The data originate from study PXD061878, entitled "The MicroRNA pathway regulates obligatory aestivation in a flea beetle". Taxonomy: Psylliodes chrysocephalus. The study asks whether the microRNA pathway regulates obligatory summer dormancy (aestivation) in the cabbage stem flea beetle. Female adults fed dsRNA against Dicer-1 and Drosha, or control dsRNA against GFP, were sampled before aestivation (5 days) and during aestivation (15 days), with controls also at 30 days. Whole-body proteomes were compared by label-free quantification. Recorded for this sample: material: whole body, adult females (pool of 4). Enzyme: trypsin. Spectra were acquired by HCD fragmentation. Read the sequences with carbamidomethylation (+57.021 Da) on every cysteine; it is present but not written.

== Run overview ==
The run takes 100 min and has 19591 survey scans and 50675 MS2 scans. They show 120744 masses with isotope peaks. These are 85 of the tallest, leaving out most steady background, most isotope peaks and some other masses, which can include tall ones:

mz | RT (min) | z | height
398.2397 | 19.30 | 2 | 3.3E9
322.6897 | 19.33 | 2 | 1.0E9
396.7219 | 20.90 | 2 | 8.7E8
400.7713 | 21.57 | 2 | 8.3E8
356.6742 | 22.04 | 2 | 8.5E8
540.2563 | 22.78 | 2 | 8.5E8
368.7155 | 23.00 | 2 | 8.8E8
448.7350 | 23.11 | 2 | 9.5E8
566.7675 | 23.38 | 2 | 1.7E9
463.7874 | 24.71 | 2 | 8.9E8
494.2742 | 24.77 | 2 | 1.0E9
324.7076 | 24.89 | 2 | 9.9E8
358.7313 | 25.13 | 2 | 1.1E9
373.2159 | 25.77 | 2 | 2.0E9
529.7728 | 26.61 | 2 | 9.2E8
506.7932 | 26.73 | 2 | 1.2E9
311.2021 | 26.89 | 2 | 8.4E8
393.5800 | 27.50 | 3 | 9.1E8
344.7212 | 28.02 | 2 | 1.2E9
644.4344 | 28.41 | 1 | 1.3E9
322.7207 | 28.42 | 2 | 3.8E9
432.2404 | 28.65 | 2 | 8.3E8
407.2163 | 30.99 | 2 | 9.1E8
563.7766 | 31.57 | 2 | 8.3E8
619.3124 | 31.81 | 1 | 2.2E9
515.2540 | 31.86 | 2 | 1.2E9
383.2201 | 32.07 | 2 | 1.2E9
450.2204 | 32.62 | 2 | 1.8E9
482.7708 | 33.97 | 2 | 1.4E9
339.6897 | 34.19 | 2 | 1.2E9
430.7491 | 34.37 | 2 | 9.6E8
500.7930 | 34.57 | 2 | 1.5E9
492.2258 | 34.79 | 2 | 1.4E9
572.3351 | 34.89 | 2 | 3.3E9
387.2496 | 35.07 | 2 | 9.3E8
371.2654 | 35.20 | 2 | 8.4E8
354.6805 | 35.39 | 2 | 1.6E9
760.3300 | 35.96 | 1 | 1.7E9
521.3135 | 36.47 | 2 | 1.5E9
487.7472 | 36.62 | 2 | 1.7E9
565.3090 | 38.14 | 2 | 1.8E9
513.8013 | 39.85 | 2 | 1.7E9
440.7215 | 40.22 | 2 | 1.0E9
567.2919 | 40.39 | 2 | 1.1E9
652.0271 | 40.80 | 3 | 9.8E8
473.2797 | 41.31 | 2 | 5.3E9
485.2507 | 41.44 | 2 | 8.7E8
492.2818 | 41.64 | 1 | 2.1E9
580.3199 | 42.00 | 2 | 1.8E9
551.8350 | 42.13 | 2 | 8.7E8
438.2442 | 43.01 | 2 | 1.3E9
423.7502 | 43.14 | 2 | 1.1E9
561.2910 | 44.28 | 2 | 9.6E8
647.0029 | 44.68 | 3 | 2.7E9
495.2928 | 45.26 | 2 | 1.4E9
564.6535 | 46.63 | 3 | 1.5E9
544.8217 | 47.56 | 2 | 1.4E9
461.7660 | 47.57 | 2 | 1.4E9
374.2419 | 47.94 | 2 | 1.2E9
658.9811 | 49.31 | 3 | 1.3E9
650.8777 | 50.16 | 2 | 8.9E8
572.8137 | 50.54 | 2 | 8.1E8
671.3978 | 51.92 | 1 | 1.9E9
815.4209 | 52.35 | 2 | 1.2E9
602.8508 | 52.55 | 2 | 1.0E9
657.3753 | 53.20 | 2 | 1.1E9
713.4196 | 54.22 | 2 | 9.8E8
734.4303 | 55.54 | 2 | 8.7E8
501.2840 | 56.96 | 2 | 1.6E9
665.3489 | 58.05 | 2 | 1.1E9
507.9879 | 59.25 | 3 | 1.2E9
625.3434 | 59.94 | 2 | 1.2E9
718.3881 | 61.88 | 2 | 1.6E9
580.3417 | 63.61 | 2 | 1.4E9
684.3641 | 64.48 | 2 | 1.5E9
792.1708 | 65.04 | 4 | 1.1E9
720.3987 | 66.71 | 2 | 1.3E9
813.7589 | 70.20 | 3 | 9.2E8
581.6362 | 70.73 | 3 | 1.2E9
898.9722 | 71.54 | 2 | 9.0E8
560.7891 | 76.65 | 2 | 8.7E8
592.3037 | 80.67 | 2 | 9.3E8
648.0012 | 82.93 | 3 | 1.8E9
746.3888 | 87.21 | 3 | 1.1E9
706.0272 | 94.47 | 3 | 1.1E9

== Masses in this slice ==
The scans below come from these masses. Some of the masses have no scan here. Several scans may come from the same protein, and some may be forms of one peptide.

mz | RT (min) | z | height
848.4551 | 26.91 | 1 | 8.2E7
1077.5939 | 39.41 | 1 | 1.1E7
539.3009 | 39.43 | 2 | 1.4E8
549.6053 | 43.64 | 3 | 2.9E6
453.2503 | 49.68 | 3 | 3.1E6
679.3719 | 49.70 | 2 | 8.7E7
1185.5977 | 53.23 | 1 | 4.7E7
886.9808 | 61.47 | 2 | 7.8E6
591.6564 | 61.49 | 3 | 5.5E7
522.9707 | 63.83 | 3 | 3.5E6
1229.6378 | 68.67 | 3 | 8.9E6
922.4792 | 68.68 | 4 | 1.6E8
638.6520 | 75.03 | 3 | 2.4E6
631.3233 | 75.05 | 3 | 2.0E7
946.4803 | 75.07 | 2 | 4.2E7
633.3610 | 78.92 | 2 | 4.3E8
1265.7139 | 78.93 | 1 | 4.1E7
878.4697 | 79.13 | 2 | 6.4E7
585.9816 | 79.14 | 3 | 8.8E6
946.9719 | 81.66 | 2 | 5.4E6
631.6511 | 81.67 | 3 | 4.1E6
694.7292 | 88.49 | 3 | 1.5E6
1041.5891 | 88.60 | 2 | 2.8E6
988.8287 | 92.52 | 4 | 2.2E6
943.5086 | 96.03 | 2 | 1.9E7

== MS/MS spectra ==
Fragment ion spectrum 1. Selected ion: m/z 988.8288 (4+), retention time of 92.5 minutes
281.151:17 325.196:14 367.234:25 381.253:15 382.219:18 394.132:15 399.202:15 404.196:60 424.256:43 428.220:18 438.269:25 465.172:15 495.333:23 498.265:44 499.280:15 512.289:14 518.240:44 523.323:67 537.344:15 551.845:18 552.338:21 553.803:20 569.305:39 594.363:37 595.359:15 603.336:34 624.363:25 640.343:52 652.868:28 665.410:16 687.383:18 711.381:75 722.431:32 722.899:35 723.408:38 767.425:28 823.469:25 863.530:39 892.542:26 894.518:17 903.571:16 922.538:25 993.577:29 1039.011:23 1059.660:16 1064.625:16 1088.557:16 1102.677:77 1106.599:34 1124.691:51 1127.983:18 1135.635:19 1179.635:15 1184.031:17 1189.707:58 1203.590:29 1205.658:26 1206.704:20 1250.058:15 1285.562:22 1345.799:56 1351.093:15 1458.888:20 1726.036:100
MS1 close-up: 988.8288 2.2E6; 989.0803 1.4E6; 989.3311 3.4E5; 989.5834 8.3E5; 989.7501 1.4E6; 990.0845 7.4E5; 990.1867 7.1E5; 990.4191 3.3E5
Leading candidate: unassigned

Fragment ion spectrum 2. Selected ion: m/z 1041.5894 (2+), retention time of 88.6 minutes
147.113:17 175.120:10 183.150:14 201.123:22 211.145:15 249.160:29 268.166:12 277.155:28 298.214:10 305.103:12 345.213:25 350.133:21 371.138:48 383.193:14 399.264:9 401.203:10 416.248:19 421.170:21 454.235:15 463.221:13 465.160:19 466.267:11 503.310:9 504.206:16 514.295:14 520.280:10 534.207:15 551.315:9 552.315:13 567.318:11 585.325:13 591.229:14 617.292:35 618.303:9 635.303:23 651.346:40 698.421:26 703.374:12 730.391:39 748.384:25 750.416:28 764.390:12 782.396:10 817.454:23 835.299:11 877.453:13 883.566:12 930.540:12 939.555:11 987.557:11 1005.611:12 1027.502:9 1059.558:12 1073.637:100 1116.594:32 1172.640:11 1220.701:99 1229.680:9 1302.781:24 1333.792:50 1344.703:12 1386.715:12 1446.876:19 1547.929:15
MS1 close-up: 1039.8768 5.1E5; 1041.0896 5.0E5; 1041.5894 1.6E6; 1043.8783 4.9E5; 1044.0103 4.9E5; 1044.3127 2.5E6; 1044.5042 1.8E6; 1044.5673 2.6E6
Leading candidate: IYADATLIFPLIVGQTFAK selected as M+1 (0.99)
Source protein: deoxyhypusine synthase (PSYICH_LOCUS6880, A0A9P0G8V9)
Marked peaks: 147.113 -> y1 | 466.267 -> y4 | 651.346 -> y6 | 750.416 -> y7 | 1073.637 -> y10 | 1220.701 -> y11 | 1333.792 -> y12 | 1446.876 -> y13 | 1547.929 -> y14 | 277.155 -> b2 | 463.221 -> b4 | 635.303 -> b6 | 748.384 -> b7 | 201.123 -> y2-17 | 617.292 -> b6-18 | 249.160 -> a2 | 183.150 -> internal PL-28 | 211.145 -> internal PL | 350.133 -> internal YAD | 399.264 -> internal ATLI | 401.203 -> internal DATL | 421.170 -> internal YADA

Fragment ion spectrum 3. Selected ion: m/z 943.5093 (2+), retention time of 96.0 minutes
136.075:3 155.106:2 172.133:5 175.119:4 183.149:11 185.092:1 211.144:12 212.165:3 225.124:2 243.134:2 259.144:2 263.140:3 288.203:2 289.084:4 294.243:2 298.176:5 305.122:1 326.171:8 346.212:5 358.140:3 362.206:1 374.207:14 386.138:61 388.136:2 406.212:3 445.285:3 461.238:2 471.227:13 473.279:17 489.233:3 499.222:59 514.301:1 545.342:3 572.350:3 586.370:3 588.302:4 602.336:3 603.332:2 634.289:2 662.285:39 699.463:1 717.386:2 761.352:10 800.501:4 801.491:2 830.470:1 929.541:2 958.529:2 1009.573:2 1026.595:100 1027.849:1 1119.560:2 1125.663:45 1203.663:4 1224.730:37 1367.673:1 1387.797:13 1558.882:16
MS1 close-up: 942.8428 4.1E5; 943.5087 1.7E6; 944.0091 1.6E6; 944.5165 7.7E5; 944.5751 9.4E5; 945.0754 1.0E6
Leading candidate: (+42.01)-MDPLYVVPETILGQLR (0.99)
Source protein: RING-type domain-containing protein (PSYICH_LOCUS12178, A0A9P0D5L6)
Marked peaks: 175.119 -> y1 | 288.203 -> y2 | 473.279 -> y4 | 586.370 -> y5 | 800.501 -> y7 | 929.541 -> y8 | 1026.595 -> y9 | 1125.663 -> y10 | 1224.730 -> y11 | 1387.797 -> y12 | 289.084 -> b2 | 386.138 -> b3 | 499.222 -> b4 | 662.285 -> b5 | 761.352 -> b6 | 1009.573 -> y9-17 | 358.140 -> a3 | 471.227 -> a4 | 634.289 -> a5 | 183.149 -> internal PL-28 | 211.144 -> internal PL | 263.140 -> internal YV | 326.171 -> internal DPL | 362.206 -> internal YVV | 374.207 -> internal PLY | 489.233 -> internal DPLY | 136.075 -> immonium Y

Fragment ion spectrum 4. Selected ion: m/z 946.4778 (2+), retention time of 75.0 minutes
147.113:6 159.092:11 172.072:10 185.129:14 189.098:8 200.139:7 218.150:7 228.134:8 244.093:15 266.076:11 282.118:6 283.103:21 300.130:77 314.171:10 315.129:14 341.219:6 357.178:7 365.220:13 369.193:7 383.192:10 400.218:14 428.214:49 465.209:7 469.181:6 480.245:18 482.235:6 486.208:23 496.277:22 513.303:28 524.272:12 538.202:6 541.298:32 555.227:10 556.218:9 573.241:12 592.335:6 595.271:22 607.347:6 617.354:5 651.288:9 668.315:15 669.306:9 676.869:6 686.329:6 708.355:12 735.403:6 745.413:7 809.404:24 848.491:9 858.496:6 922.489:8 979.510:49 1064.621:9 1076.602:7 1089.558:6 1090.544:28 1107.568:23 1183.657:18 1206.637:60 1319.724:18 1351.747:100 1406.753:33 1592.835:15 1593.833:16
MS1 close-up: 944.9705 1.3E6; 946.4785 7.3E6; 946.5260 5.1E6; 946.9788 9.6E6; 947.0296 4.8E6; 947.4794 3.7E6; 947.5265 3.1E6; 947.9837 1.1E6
Leading candidate: NGQWSIVQGLTIDDFAK (0.99)
Source protein: Malate dehydrogenase (PSYICH_LOCUS7078, A0A9P0GDA6)
Marked peaks: 147.113 -> y1 | 218.150 -> y2 | 365.220 -> y3 | 480.245 -> y4 | 595.271 -> y5 | 708.355 -> y6 | 809.404 -> y7 | 922.489 -> y8 | 979.510 -> y9 | 1107.568 -> y10 | 1206.637 -> y11 | 1319.724 -> y12 | 1406.753 -> y13 | 1592.835 -> y14 | 172.072 -> b2 | 300.130 -> b3 | 486.208 -> b4 | 573.241 -> b5 | 686.329 -> b6 | 200.139 -> y2-18 | 1089.558 -> y10-18 | 1090.544 -> y10-17 | 282.118 -> b3-18 | 283.103 -> b3-17 | 469.181 -> b4-17 | 555.227 -> b5-18 | 556.218 -> b5-17 | 668.315 -> b6-18 | 228.134 -> internal VQ | 341.219 -> internal IVQ | 400.218 -> internal QGLT | 159.092 -> immonium W | 1593.833 -> y14 iso1
Likely interfering peptide: LAENIPAPEVIQLLDEK, charge 2, m/z 946.52; its peaks: 185.129 -> b2 | 314.171 -> b3 | 428.214 -> b4 | 541.298 -> b5 | 617.354 -> y5 | 745.413 -> y6 | 858.496 -> y7 | 1183.657 -> y10 | 1351.747 -> y12

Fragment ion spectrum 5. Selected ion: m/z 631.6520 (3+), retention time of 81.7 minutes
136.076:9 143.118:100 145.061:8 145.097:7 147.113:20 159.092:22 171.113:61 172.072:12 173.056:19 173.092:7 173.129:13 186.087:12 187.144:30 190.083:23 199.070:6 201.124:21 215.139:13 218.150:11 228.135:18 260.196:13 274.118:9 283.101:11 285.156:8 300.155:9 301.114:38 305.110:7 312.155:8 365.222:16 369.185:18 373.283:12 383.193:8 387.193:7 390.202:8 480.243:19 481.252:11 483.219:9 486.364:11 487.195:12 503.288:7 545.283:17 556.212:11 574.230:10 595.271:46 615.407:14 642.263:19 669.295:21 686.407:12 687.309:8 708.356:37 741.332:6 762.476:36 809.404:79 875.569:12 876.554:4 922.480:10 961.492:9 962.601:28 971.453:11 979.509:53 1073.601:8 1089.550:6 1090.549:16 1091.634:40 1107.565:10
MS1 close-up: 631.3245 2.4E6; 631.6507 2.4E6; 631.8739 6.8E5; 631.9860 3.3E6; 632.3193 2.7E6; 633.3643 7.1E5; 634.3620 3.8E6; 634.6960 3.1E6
Relative to scan 4, the neutral mass is about 0.99 Da heavier. Recurring here: scan 4's y3, y4, y5, y6, y7, y8, y9 and y10. Shifted by that mass: that scan's b3 to 301.114, b4 to 487.195, b5 to 574.230, b6 to 687.309.
Leading candidate: N(+0.98)GQWSIVQGLTIDDFAK (0.90); or NGQ(+0.98)WSIVQGLTIDDFAK (0.05)
The doubt is over which residue is modified.
Source protein: Malate dehydrogenase (PSYICH_LOCUS7078, A0A9P0GDA6)
Marked peaks for the first candidate: 147.113 -> y1 | 218.150 -> y2 | 365.222 -> y3 | 480.243 -> y4 | 595.271 -> y5 | 708.356 -> y6 | 809.404 -> y7 | 922.480 -> y8 | 979.509 -> y9 | 1107.565 -> y10 | 173.056 -> b2 | 301.114 -> b3 | 487.195 -> b4 | 574.230 -> b5 | 687.309 -> b6 | 971.453 -> b9 | 201.124 -> y2-17 | 961.492 -> y9-18 | 481.252 -> y9-18^2 | 1089.550 -> y10-18 | 1090.549 -> y10-17 | 545.283 -> y10-18^2 | 283.101 -> b3-18 | 556.212 -> b5-18 | 669.295 -> b6-18 | 145.061 -> a2 | 143.118 -> internal GL-28 | 171.113 -> internal GL | 186.087 -> internal GQ | 187.144 -> internal LT-28 | 215.139 -> internal LT | 228.135 -> internal VQ | 274.118 -> internal WS | 285.156 -> internal VQG | 159.092 -> immonium W

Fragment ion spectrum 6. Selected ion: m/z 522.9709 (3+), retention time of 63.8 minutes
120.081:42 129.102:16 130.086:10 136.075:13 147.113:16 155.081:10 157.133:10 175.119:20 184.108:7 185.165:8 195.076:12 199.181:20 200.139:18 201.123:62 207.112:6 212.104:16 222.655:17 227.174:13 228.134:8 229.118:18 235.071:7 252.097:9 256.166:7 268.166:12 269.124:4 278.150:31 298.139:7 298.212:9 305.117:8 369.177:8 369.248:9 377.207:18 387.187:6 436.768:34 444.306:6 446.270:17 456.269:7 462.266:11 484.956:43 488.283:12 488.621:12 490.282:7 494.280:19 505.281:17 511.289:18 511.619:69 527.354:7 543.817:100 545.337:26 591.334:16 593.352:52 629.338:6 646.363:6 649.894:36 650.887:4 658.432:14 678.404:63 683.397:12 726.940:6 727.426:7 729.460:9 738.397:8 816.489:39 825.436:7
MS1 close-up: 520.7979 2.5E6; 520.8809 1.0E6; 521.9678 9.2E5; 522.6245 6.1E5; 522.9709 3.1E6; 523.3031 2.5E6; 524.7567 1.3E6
Leading candidate: NPGLVVDIISDLRR (0.99)
Source protein: deoxyhypusine synthase (PSYICH_LOCUS6880, A0A9P0G8V9)
Marked peaks: 175.119 -> y1 | 444.306 -> y3 | 222.655 -> y3^2 | 646.363 -> y5 | 436.768 -> y7^2 | 494.280 -> y8^2 | 543.817 -> y9^2 | 593.352 -> y10^2 | 649.894 -> y11^2 | 678.404 -> y12^2 | 726.940 -> y13^2 | 484.956 -> y13^3 | 212.104 -> b2 | 269.124 -> b3 | 629.338 -> y5-17 | 195.076 -> b2-17 | 252.097 -> b3-17 | 184.108 -> a2 | 268.166 -> internal PGL | 369.248 -> internal GLVV

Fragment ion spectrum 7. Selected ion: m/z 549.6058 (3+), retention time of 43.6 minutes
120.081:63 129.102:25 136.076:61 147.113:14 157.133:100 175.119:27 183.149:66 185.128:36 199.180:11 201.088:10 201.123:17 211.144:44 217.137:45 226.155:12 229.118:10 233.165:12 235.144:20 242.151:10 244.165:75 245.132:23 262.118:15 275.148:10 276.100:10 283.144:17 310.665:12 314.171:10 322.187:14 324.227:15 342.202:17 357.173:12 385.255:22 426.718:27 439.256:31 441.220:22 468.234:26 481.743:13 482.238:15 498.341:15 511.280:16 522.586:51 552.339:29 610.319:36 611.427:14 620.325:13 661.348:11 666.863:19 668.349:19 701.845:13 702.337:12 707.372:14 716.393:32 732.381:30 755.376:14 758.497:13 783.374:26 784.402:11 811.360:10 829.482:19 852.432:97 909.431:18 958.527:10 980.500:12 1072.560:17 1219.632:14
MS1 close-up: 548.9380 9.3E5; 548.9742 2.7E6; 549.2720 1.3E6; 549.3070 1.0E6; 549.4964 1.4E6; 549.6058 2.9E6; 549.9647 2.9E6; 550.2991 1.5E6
Leading candidate: YVSMGVVSDGSYGVPK selected as M+2 (0.75)
Source protein: Malate dehydrogenase (PSYICH_LOCUS7078, A0A9P0GDA6), if the peptide is right
Marked peaks: 147.113 -> y1 | 244.165 -> y2 | 707.372 -> y7 | 909.431 -> y9 | 129.102 -> y1-18 | 226.155 -> y2-18 | 245.132 -> b2-18 | 235.144 -> a2 | 136.076 -> immonium Y

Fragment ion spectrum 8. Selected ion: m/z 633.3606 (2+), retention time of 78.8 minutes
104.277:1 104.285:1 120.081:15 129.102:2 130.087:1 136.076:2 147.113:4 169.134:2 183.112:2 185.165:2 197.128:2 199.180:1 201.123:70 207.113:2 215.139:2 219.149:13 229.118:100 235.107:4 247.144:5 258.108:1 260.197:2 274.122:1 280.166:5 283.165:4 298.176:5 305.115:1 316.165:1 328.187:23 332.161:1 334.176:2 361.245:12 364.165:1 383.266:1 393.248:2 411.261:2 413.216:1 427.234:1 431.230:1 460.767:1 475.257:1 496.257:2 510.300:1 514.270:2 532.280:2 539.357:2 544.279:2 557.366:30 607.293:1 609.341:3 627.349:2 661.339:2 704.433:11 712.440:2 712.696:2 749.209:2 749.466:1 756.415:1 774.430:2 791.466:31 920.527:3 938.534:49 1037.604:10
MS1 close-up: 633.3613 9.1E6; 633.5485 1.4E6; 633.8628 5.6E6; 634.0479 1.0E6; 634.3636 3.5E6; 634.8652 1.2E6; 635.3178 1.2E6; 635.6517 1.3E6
Leading candidate: DLVFSFPVTIK (0.99)
Source protein: Malate dehydrogenase (PSYICH_LOCUS7078, A0A9P0GDA6)
Marked peaks: 147.113 -> y1 | 260.197 -> y2 | 361.245 -> y3 | 557.366 -> y5 | 704.433 -> y6 | 791.466 -> y7 | 938.534 -> y8 | 1037.604 -> y9 | 229.118 -> b2 | 328.187 -> b3 | 475.257 -> b4 | 129.102 -> y1-18 | 130.087 -> y1-17 | 539.357 -> y5-18 | 920.527 -> y8-18 | 460.767 -> y8-18^2 | 510.300 -> y9-18^2 | 544.279 -> b5-18 | 201.123 -> a2 | 169.134 -> internal PV-28 | 197.128 -> internal PV | 207.113 -> internal FS-28 | 215.139 -> internal TI | 219.149 -> internal VF-28 | 235.107 -> internal FS | 247.144 -> internal VF | 280.166 -> internal PVT-18 | 298.176 -> internal PVT | 316.165 -> internal VFS-18 | 332.161 -> internal SFP | 334.176 -> internal VFS | 411.261 -> internal PVTI | 431.230 -> internal SFPV | 120.081 -> immonium F

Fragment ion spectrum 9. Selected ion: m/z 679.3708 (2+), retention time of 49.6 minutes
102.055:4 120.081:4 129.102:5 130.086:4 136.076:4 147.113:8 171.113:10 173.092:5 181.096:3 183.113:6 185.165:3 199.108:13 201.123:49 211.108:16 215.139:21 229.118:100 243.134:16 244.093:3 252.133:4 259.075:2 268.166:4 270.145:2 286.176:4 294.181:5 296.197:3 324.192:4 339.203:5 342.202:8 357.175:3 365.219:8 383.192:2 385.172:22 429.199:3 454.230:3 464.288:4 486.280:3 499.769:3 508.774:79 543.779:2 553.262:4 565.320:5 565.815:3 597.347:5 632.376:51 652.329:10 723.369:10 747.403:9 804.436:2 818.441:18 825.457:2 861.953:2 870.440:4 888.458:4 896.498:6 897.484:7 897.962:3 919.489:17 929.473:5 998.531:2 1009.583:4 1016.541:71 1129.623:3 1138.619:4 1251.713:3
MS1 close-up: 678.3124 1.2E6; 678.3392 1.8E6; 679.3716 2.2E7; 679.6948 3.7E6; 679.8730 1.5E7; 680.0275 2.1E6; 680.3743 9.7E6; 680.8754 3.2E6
Leading candidate: EVIPTADPAVAFK (0.99)
Source protein: Malate dehydrogenase (PSYICH_LOCUS7078, A0A9P0GDA6)
Marked peaks: 147.113 -> y1 | 294.181 -> y2 | 365.219 -> y3 | 464.288 -> y4 | 632.376 -> y6 | 747.403 -> y7 | 818.441 -> y8 | 919.489 -> y9 | 1016.541 -> y10 | 508.774 -> y10^2 | 1129.623 -> y11 | 565.320 -> y11^2 | 229.118 -> b2 | 342.202 -> b3 | 129.102 -> y1-18 | 130.086 -> y1-17 | 998.531 -> y10-18 | 499.769 -> y10-18^2 | 211.108 -> b2-18 | 324.192 -> b3-18 | 102.055 -> a1 | 201.123 -> a2 | 171.113 -> internal AV | 173.092 -> internal TA | 181.096 -> internal PT-18 | 199.108 -> internal PT | 252.133 -> internal PTA-18 | 268.166 -> internal PAV | 270.145 -> internal PTA | 339.203 -> internal PAVA | 383.192 -> internal DPAV | 385.172 -> internal PTAD | 553.262 -> internal PTADPA | 120.081 -> immonium F

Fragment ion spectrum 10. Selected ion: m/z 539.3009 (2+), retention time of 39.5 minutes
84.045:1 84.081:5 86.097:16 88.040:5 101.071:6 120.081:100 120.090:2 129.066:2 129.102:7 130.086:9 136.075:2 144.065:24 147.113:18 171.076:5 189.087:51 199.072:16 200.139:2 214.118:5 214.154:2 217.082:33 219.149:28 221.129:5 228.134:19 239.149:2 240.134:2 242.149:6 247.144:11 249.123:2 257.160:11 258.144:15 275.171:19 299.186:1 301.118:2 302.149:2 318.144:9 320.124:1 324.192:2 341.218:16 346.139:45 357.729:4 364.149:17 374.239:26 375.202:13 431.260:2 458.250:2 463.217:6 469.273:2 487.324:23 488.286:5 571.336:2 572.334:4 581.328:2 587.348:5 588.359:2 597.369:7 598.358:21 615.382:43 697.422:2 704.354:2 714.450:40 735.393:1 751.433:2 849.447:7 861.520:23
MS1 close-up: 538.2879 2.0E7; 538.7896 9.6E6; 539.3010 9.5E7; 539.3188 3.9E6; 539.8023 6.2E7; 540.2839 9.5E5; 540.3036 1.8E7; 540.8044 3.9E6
Leading candidate: DTFVQIVQK (0.99)
Source protein: Malate dehydrogenase (PSYICH_LOCUS7078, A0A9P0GDA6)
Marked peaks: 147.113 -> y1 | 275.171 -> y2 | 374.239 -> y3 | 487.324 -> y4 | 615.382 -> y5 | 714.450 -> y6 | 357.729 -> y6^2 | 861.520 -> y7 | 431.260 -> y7^2 | 217.082 -> b2 | 364.149 -> b3 | 463.217 -> b4 | 704.354 -> b6 | 129.102 -> y1-18 | 130.086 -> y1-17 | 257.160 -> y2-18 | 258.144 -> y2-17 | 598.358 -> y5-17 | 697.422 -> y6-17 | 199.072 -> b2-18 | 346.139 -> b3-18 | 88.040 -> a1 | 189.087 -> a2 | 200.139 -> internal VQ-28 | 214.154 -> internal QI-28 | 219.149 -> internal FV-28 | 221.129 -> internal TF-28 | 228.134 -> internal VQ | 242.149 -> internal QI | 247.144 -> internal FV | 249.123 -> internal TF | 341.218 -> internal VQI | 375.202 -> internal FVQ | 469.273 -> internal QIVQ | 488.286 -> internal FVQI | 84.045 -> immonium Q-17 | 84.081 -> immonium K-17 | 86.097 -> immonium L/I | 101.071 -> immonium Q | 120.081 -> immonium F

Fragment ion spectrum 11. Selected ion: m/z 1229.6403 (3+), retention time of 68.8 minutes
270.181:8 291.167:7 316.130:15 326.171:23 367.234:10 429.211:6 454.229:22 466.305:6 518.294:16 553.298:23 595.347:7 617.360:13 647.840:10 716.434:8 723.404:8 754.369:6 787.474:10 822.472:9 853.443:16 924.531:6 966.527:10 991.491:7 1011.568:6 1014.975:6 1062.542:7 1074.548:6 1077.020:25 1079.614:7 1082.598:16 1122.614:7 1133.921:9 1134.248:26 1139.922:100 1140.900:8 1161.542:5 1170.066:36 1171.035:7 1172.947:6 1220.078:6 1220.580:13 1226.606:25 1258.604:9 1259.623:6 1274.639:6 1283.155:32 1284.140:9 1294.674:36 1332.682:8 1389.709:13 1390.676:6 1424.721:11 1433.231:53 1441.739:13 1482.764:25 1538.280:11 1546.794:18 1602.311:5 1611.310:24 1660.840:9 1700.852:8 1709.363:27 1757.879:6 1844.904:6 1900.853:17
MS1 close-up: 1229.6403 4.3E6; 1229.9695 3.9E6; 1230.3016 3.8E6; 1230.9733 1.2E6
Leading candidate: IGVPVEQVSNVIIWGNHSSTQFPDASHAVVNLSGK (0.99)
Source protein: Malate dehydrogenase (PSYICH_LOCUS7078, A0A9P0GDA6)
Marked peaks: 291.167 -> y3 | 518.294 -> y5 | 617.360 -> y6 | 716.434 -> y7 | 787.474 -> y8 | 924.531 -> y9 | 1011.568 -> y10 | 1082.598 -> y11 | 1294.674 -> y13 | 647.840 -> y13^2 | 1441.739 -> y14 | 1757.879 -> y17 | 1844.904 -> y18 | 991.491 -> y19^2 | 1077.020 -> y21^2 | 1170.066 -> y22^2 | 1226.606 -> y23^2 | 1283.155 -> y24^2 | 1332.682 -> y25^2 | 1389.709 -> y26^2 | 1433.231 -> y27^2 | 1482.764 -> y28^2 | 1546.794 -> y29^2 | 1611.310 -> y30^2 | 1660.840 -> y31^2 | 1709.363 -> y32^2 | 270.181 -> b3 | 367.234 -> b4 | 466.305 -> b5 | 595.347 -> b6 | 723.404 -> b7 | 822.472 -> b8 | 1122.614 -> b11 | 1424.721 -> y14-17 | 1161.542 -> y22-17^2 | 1274.639 -> y24-17^2 | 1538.280 -> y29-17^2 | 1602.311 -> y30-18^2 | 1700.852 -> y32-17^2 | 326.171 -> internal PVE | 429.211 -> internal QVSN | 454.229 -> internal PVEQ | 553.298 -> internal PVEQV

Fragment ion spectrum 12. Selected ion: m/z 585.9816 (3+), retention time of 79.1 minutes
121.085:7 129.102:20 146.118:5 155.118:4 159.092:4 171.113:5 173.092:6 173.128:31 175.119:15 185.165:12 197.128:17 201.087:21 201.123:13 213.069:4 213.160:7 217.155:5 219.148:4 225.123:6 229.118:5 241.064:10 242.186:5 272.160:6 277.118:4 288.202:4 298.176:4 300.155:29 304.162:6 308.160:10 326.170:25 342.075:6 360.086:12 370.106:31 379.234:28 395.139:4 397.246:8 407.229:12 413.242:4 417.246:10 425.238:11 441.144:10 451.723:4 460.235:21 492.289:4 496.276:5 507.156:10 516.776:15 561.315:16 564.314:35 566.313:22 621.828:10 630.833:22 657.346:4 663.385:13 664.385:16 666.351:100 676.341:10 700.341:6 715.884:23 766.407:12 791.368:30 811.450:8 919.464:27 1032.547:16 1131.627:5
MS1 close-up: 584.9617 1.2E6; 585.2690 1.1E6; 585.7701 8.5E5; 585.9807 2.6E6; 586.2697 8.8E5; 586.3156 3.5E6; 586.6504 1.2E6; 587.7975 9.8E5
Leading candidate: (-17.03)-QLTVAEVIKDDSWLR (0.99)
Source protein: Malate dehydrogenase (PSYICH_LOCUS7078, A0A9P0GDA6)
Marked peaks: 175.119 -> y1 | 288.202 -> y2 | 561.315 -> y4 | 676.341 -> y5 | 791.368 -> y6 | 919.464 -> y7 | 460.235 -> y7^2 | 1032.547 -> y8 | 516.776 -> y8^2 | 566.313 -> y9^2 | 630.833 -> y10^2 | 666.351 -> y11^2 | 715.884 -> y12^2 | 766.407 -> y13^2 | 225.123 -> b2 | 326.170 -> b3 | 425.238 -> b4 | 496.276 -> b5 | 451.723 -> y7-17^2 | 621.828 -> y10-18^2 | 657.346 -> y11-18^2 | 308.160 -> b3-18 | 407.229 -> b4-18 | 197.128 -> a2 | 298.176 -> a3 | 397.246 -> a4 | 171.113 -> internal VA | 173.092 -> internal AE-28 | 173.128 -> internal TV-28 | 185.165 -> internal VI-28 | 201.087 -> internal AE | 201.123 -> internal TV | 213.160 -> internal VI | 229.118 -> internal EV | 242.186 -> internal IK | 272.160 -> internal TVA | 300.155 -> internal VAE | 413.242 -> internal AEVI | 159.092 -> immonium W

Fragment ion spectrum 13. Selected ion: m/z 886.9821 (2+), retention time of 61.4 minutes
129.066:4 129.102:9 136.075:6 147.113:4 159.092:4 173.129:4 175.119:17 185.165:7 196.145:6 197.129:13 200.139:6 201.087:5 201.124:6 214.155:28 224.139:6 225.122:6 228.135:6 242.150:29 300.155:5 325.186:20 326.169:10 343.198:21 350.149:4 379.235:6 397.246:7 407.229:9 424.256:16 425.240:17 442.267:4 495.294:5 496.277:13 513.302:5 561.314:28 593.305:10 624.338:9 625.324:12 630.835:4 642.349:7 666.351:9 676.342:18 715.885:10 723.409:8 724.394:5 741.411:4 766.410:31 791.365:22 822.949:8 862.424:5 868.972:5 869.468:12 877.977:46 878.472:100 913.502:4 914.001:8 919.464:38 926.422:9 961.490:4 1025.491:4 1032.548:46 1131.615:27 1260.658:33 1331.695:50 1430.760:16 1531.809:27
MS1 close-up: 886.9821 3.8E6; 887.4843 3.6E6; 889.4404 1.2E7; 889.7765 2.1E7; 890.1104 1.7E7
Against scan 12, this peptide measures about 17.03 Da heavier. The peaks in common include that scan's y5, y6, y7, y8, y10^2, y11^2, y12^2 and y13^2. Shifted by that mass: that scan's b2 to 242.150, b3 to 343.198, b4 to 442.267, b5 to 513.302.
Leading candidate: QLTVAEVIKDDSWLR (0.99)
Source protein: Malate dehydrogenase (PSYICH_LOCUS7078, A0A9P0GDA6)
Marked peaks: 175.119 -> y1 | 561.314 -> y4 | 676.342 -> y5 | 791.365 -> y6 | 919.464 -> y7 | 1032.548 -> y8 | 1131.615 -> y9 | 1260.658 -> y10 | 630.835 -> y10^2 | 1331.695 -> y11 | 666.351 -> y11^2 | 1430.760 -> y12 | 715.885 -> y12^2 | 1531.809 -> y13 | 766.410 -> y13^2 | 822.949 -> y14^2 | 242.150 -> b2 | 343.198 -> b3 | 442.267 -> b4 | 513.302 -> b5 | 642.349 -> b6 | 741.411 -> b7 | 224.139 -> b2-18 | 225.122 -> b2-17 | 325.186 -> b3-18 | 326.169 -> b3-17 | 424.256 -> b4-18 | 425.240 -> b4-17 | 495.294 -> b5-18 | 496.277 -> b5-17 | 624.338 -> b6-18 | 625.324 -> b6-17 | 723.409 -> b7-18 | 724.394 -> b7-17 | 214.155 -> a2 | 877.977 -> precursor-18^2 | 878.472 -> precursor-17^2 | 173.129 -> internal TV-28 | 201.087 -> internal AE | 201.124 -> internal TV | 300.155 -> internal VAE | 159.092 -> immonium W

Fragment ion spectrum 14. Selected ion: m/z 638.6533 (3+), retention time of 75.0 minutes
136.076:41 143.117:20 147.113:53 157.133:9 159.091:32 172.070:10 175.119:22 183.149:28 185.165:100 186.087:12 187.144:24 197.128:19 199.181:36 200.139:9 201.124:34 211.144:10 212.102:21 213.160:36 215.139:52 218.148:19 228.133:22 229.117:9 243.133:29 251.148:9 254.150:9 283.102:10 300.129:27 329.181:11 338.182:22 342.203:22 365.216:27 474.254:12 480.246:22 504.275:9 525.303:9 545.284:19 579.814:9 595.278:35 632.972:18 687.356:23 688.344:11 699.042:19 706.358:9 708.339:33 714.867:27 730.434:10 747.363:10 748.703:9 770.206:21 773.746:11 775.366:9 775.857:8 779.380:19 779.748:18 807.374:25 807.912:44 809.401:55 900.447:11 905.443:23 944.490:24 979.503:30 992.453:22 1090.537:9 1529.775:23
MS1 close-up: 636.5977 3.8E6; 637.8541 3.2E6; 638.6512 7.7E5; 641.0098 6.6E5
Leading candidate: no reliable match

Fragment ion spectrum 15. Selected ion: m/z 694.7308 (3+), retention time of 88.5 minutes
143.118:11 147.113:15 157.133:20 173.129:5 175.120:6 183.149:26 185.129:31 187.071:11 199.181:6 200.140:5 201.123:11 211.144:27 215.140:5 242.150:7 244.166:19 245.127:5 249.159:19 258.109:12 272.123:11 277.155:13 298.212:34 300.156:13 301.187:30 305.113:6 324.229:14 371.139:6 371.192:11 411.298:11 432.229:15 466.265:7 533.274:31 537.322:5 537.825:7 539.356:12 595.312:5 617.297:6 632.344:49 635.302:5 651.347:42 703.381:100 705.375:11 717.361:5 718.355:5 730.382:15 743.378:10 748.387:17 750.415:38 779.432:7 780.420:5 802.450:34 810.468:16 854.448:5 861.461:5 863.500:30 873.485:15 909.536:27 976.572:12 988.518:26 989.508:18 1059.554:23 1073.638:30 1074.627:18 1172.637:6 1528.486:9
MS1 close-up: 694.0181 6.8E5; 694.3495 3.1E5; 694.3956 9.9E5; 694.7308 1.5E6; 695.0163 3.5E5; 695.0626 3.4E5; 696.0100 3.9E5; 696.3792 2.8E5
Leading candidate: IYADATLIFPLIVGQTFAK selected as M+1 (0.99)
Source protein: deoxyhypusine synthase (PSYICH_LOCUS6880, A0A9P0G8V9)
Marked peaks: 147.113 -> y1 | 466.265 -> y4 | 651.347 -> y6 | 750.415 -> y7 | 863.500 -> y8 | 976.572 -> y9 | 1073.638 -> y10 | 537.322 -> y10^2 | 277.155 -> b2 | 635.302 -> b6 | 748.387 -> b7 | 861.461 -> b8 | 200.140 -> y2-18 | 201.123 -> y2-17 | 617.297 -> b6-18 | 730.382 -> b7-18 | 249.159 -> a2 | 258.109 -> internal ADA | 324.229 -> internal PLI | 537.825 -> y10^2 iso1

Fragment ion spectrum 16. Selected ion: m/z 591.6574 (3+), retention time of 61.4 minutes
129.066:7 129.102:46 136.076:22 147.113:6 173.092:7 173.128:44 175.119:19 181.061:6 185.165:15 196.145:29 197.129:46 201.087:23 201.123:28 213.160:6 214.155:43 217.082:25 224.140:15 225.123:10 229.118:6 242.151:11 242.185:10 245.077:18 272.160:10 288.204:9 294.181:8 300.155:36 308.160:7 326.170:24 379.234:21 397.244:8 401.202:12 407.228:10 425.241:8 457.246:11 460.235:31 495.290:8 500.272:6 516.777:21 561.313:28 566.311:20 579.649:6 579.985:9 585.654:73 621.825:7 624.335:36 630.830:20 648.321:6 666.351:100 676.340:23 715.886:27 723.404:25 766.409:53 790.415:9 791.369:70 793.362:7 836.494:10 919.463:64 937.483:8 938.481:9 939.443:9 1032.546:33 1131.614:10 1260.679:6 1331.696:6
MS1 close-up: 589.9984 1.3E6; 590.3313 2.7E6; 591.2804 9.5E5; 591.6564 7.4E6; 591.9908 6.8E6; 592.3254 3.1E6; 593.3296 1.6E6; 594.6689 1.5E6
The same neutral mass as scan 13, at another charge and at about the same time. Shared peaks include that scan's y7, y8, y9, y10^2, y11, y11^2, y12^2 and y13^2.
Leading candidate: QLTVAEVIKDDSWLR (0.99)
Source protein: Malate dehydrogenase (PSYICH_LOCUS7078, A0A9P0GDA6)
Marked peaks: 175.119 -> y1 | 288.204 -> y2 | 561.313 -> y4 | 676.340 -> y5 | 791.369 -> y6 | 919.463 -> y7 | 460.235 -> y7^2 | 1032.546 -> y8 | 516.777 -> y8^2 | 1131.614 -> y9 | 566.311 -> y9^2 | 630.830 -> y10^2 | 1331.696 -> y11 | 666.351 -> y11^2 | 715.886 -> y12^2 | 766.409 -> y13^2 | 242.151 -> b2 | 621.825 -> y10-18^2 | 224.140 -> b2-18 | 225.123 -> b2-17 | 326.170 -> b3-17 | 425.241 -> b4-17 | 495.290 -> b5-18 | 624.335 -> b6-18 | 723.404 -> b7-18 | 836.494 -> b8-18 | 214.155 -> a2 | 585.654 -> precursor-18^3 | 173.092 -> internal AE-28 | 173.128 -> internal TV-28 | 185.165 -> internal VI-28 | 201.087 -> internal AE | 201.123 -> internal TV | 213.160 -> internal VI | 229.118 -> internal EV | 242.185 -> internal IK | 272.160 -> internal TVA | 300.155 -> internal VAE | 401.202 -> internal TVAE

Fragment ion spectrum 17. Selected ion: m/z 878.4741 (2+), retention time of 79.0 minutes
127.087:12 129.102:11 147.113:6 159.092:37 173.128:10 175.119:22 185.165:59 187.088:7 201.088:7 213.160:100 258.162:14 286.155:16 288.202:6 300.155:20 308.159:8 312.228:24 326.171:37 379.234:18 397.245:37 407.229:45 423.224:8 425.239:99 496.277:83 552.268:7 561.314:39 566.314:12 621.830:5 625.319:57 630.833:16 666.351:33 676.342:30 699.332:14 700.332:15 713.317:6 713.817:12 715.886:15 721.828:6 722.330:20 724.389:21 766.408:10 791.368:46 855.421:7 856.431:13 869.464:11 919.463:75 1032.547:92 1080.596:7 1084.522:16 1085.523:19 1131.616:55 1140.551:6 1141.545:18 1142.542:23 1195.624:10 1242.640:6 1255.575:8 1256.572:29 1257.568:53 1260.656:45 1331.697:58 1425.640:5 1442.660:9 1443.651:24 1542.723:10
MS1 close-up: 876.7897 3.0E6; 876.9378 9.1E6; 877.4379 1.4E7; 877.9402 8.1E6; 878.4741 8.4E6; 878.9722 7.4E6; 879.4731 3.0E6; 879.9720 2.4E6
The same neutral mass as scan 12, in a different charge state and at about the same time. The peaks in common include that scan's y6, y7, y8, y9^2, y10^2, y11^2, y12^2 and y13^2.
Leading candidate: (-17.03)-QLTVAEVIKDDSWLR (0.90)
Source protein: Malate dehydrogenase (PSYICH_LOCUS7078, A0A9P0GDA6)
Marked peaks: 175.119 -> y1 | 288.202 -> y2 | 561.314 -> y4 | 676.342 -> y5 | 791.368 -> y6 | 919.463 -> y7 | 1032.547 -> y8 | 1131.616 -> y9 | 566.314 -> y9^2 | 1260.656 -> y10 | 630.833 -> y10^2 | 1331.697 -> y11 | 666.351 -> y11^2 | 715.886 -> y12^2 | 766.408 -> y13^2 | 326.171 -> b3 | 425.239 -> b4 | 496.277 -> b5 | 625.319 -> b6 | 724.389 -> b7 | 1080.596 -> b10 | 1195.624 -> b11 | 1242.640 -> y10-18 | 621.830 -> y10-18^2 | 308.159 -> b3-18 | 407.229 -> b4-18 | 397.245 -> a4 | 869.464 -> precursor-18^2 | 185.165 -> internal VI-28 | 201.088 -> internal AE | 213.160 -> internal VI | 300.155 -> internal VAE | 159.092 -> immonium W

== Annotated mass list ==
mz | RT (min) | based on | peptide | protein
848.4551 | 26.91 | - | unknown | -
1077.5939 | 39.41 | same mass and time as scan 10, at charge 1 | DTFVQIVQK | Malate dehydrogenase (A0A9P0GDA6)
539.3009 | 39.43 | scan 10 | DTFVQIVQK | Malate dehydrogenase (A0A9P0GDA6)
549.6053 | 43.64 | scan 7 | YVSMGVVSDGSYGVPK selected as M+2 (uncertain) | Malate dehydrogenase (A0A9P0GDA6), if the peptide is right
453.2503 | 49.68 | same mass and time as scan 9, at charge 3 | EVIPTADPAVAFK | Malate dehydrogenase (A0A9P0GDA6)
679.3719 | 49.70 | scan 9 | EVIPTADPAVAFK | Malate dehydrogenase (A0A9P0GDA6)
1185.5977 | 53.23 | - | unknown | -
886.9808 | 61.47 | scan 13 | QLTVAEVIKDDSWLR | Malate dehydrogenase (A0A9P0GDA6)
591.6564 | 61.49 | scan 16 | QLTVAEVIKDDSWLR | Malate dehydrogenase (A0A9P0GDA6)
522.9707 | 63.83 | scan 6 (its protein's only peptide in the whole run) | NPGLVVDIISDLRR | deoxyhypusine synthase (A0A9P0G8V9) (rests on one peptide)
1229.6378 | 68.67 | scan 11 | IGVPVEQVSNVIIWGNHSSTQFPDASHAVVNLSGK | Malate dehydrogenase (A0A9P0GDA6)
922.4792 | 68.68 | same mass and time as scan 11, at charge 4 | IGVPVEQVSNVIIWGNHSSTQFPDASHAVVNLSGK | Malate dehydrogenase (A0A9P0GDA6)
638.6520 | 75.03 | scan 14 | unknown | -
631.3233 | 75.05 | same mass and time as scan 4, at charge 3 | NGQWSIVQGLTIDDFAK | Malate dehydrogenase (A0A9P0GDA6)
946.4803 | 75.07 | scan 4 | NGQWSIVQGLTIDDFAK | Malate dehydrogenase (A0A9P0GDA6)
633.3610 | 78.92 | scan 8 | DLVFSFPVTIK | Malate dehydrogenase (A0A9P0GDA6)
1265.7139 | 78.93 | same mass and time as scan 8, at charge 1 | DLVFSFPVTIK | Malate dehydrogenase (A0A9P0GDA6)
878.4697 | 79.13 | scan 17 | (-17.03)-QLTVAEVIKDDSWLR | Malate dehydrogenase (A0A9P0GDA6)
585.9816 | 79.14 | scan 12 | (-17.03)-QLTVAEVIKDDSWLR | Malate dehydrogenase (A0A9P0GDA6)
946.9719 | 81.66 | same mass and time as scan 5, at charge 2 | N(+0.98)GQWSIVQGLTIDDFAK (site uncertain) | Malate dehydrogenase (A0A9P0GDA6)
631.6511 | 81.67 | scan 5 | N(+0.98)GQWSIVQGLTIDDFAK (site uncertain) | Malate dehydrogenase (A0A9P0GDA6)
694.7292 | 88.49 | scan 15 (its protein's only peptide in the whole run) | IYADATLIFPLIVGQTFAK selected as M+1 | deoxyhypusine synthase (A0A9P0G8V9) (rests on one peptide)
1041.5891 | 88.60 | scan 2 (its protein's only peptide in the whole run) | IYADATLIFPLIVGQTFAK selected as M+1 | deoxyhypusine synthase (A0A9P0G8V9) (rests on one peptide)
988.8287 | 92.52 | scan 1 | unknown | -
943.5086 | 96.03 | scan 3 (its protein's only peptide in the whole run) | (+42.01)-MDPLYVVPETILGQLR | RING-type domain-containing protein (A0A9P0D5L6) (rests on one peptide)

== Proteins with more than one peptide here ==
- Scans 2, 6 and 15: 2 peptides of deoxyhypusine synthase (PSYICH_LOCUS6880, A0A9P0G8V9). These scans cover residues 248-261 and 335-353 of its 362 residues.
- Scans 4, 5, 8, 9, 10, 11, 12, 13, 16 and 17: 6 peptides of Malate dehydrogenase (PSYICH_LOCUS7078, A0A9P0GDA6). These scans cover residues 67-79, 171-229 and 282-309 of its 332 residues. Scan 7 may belong here too.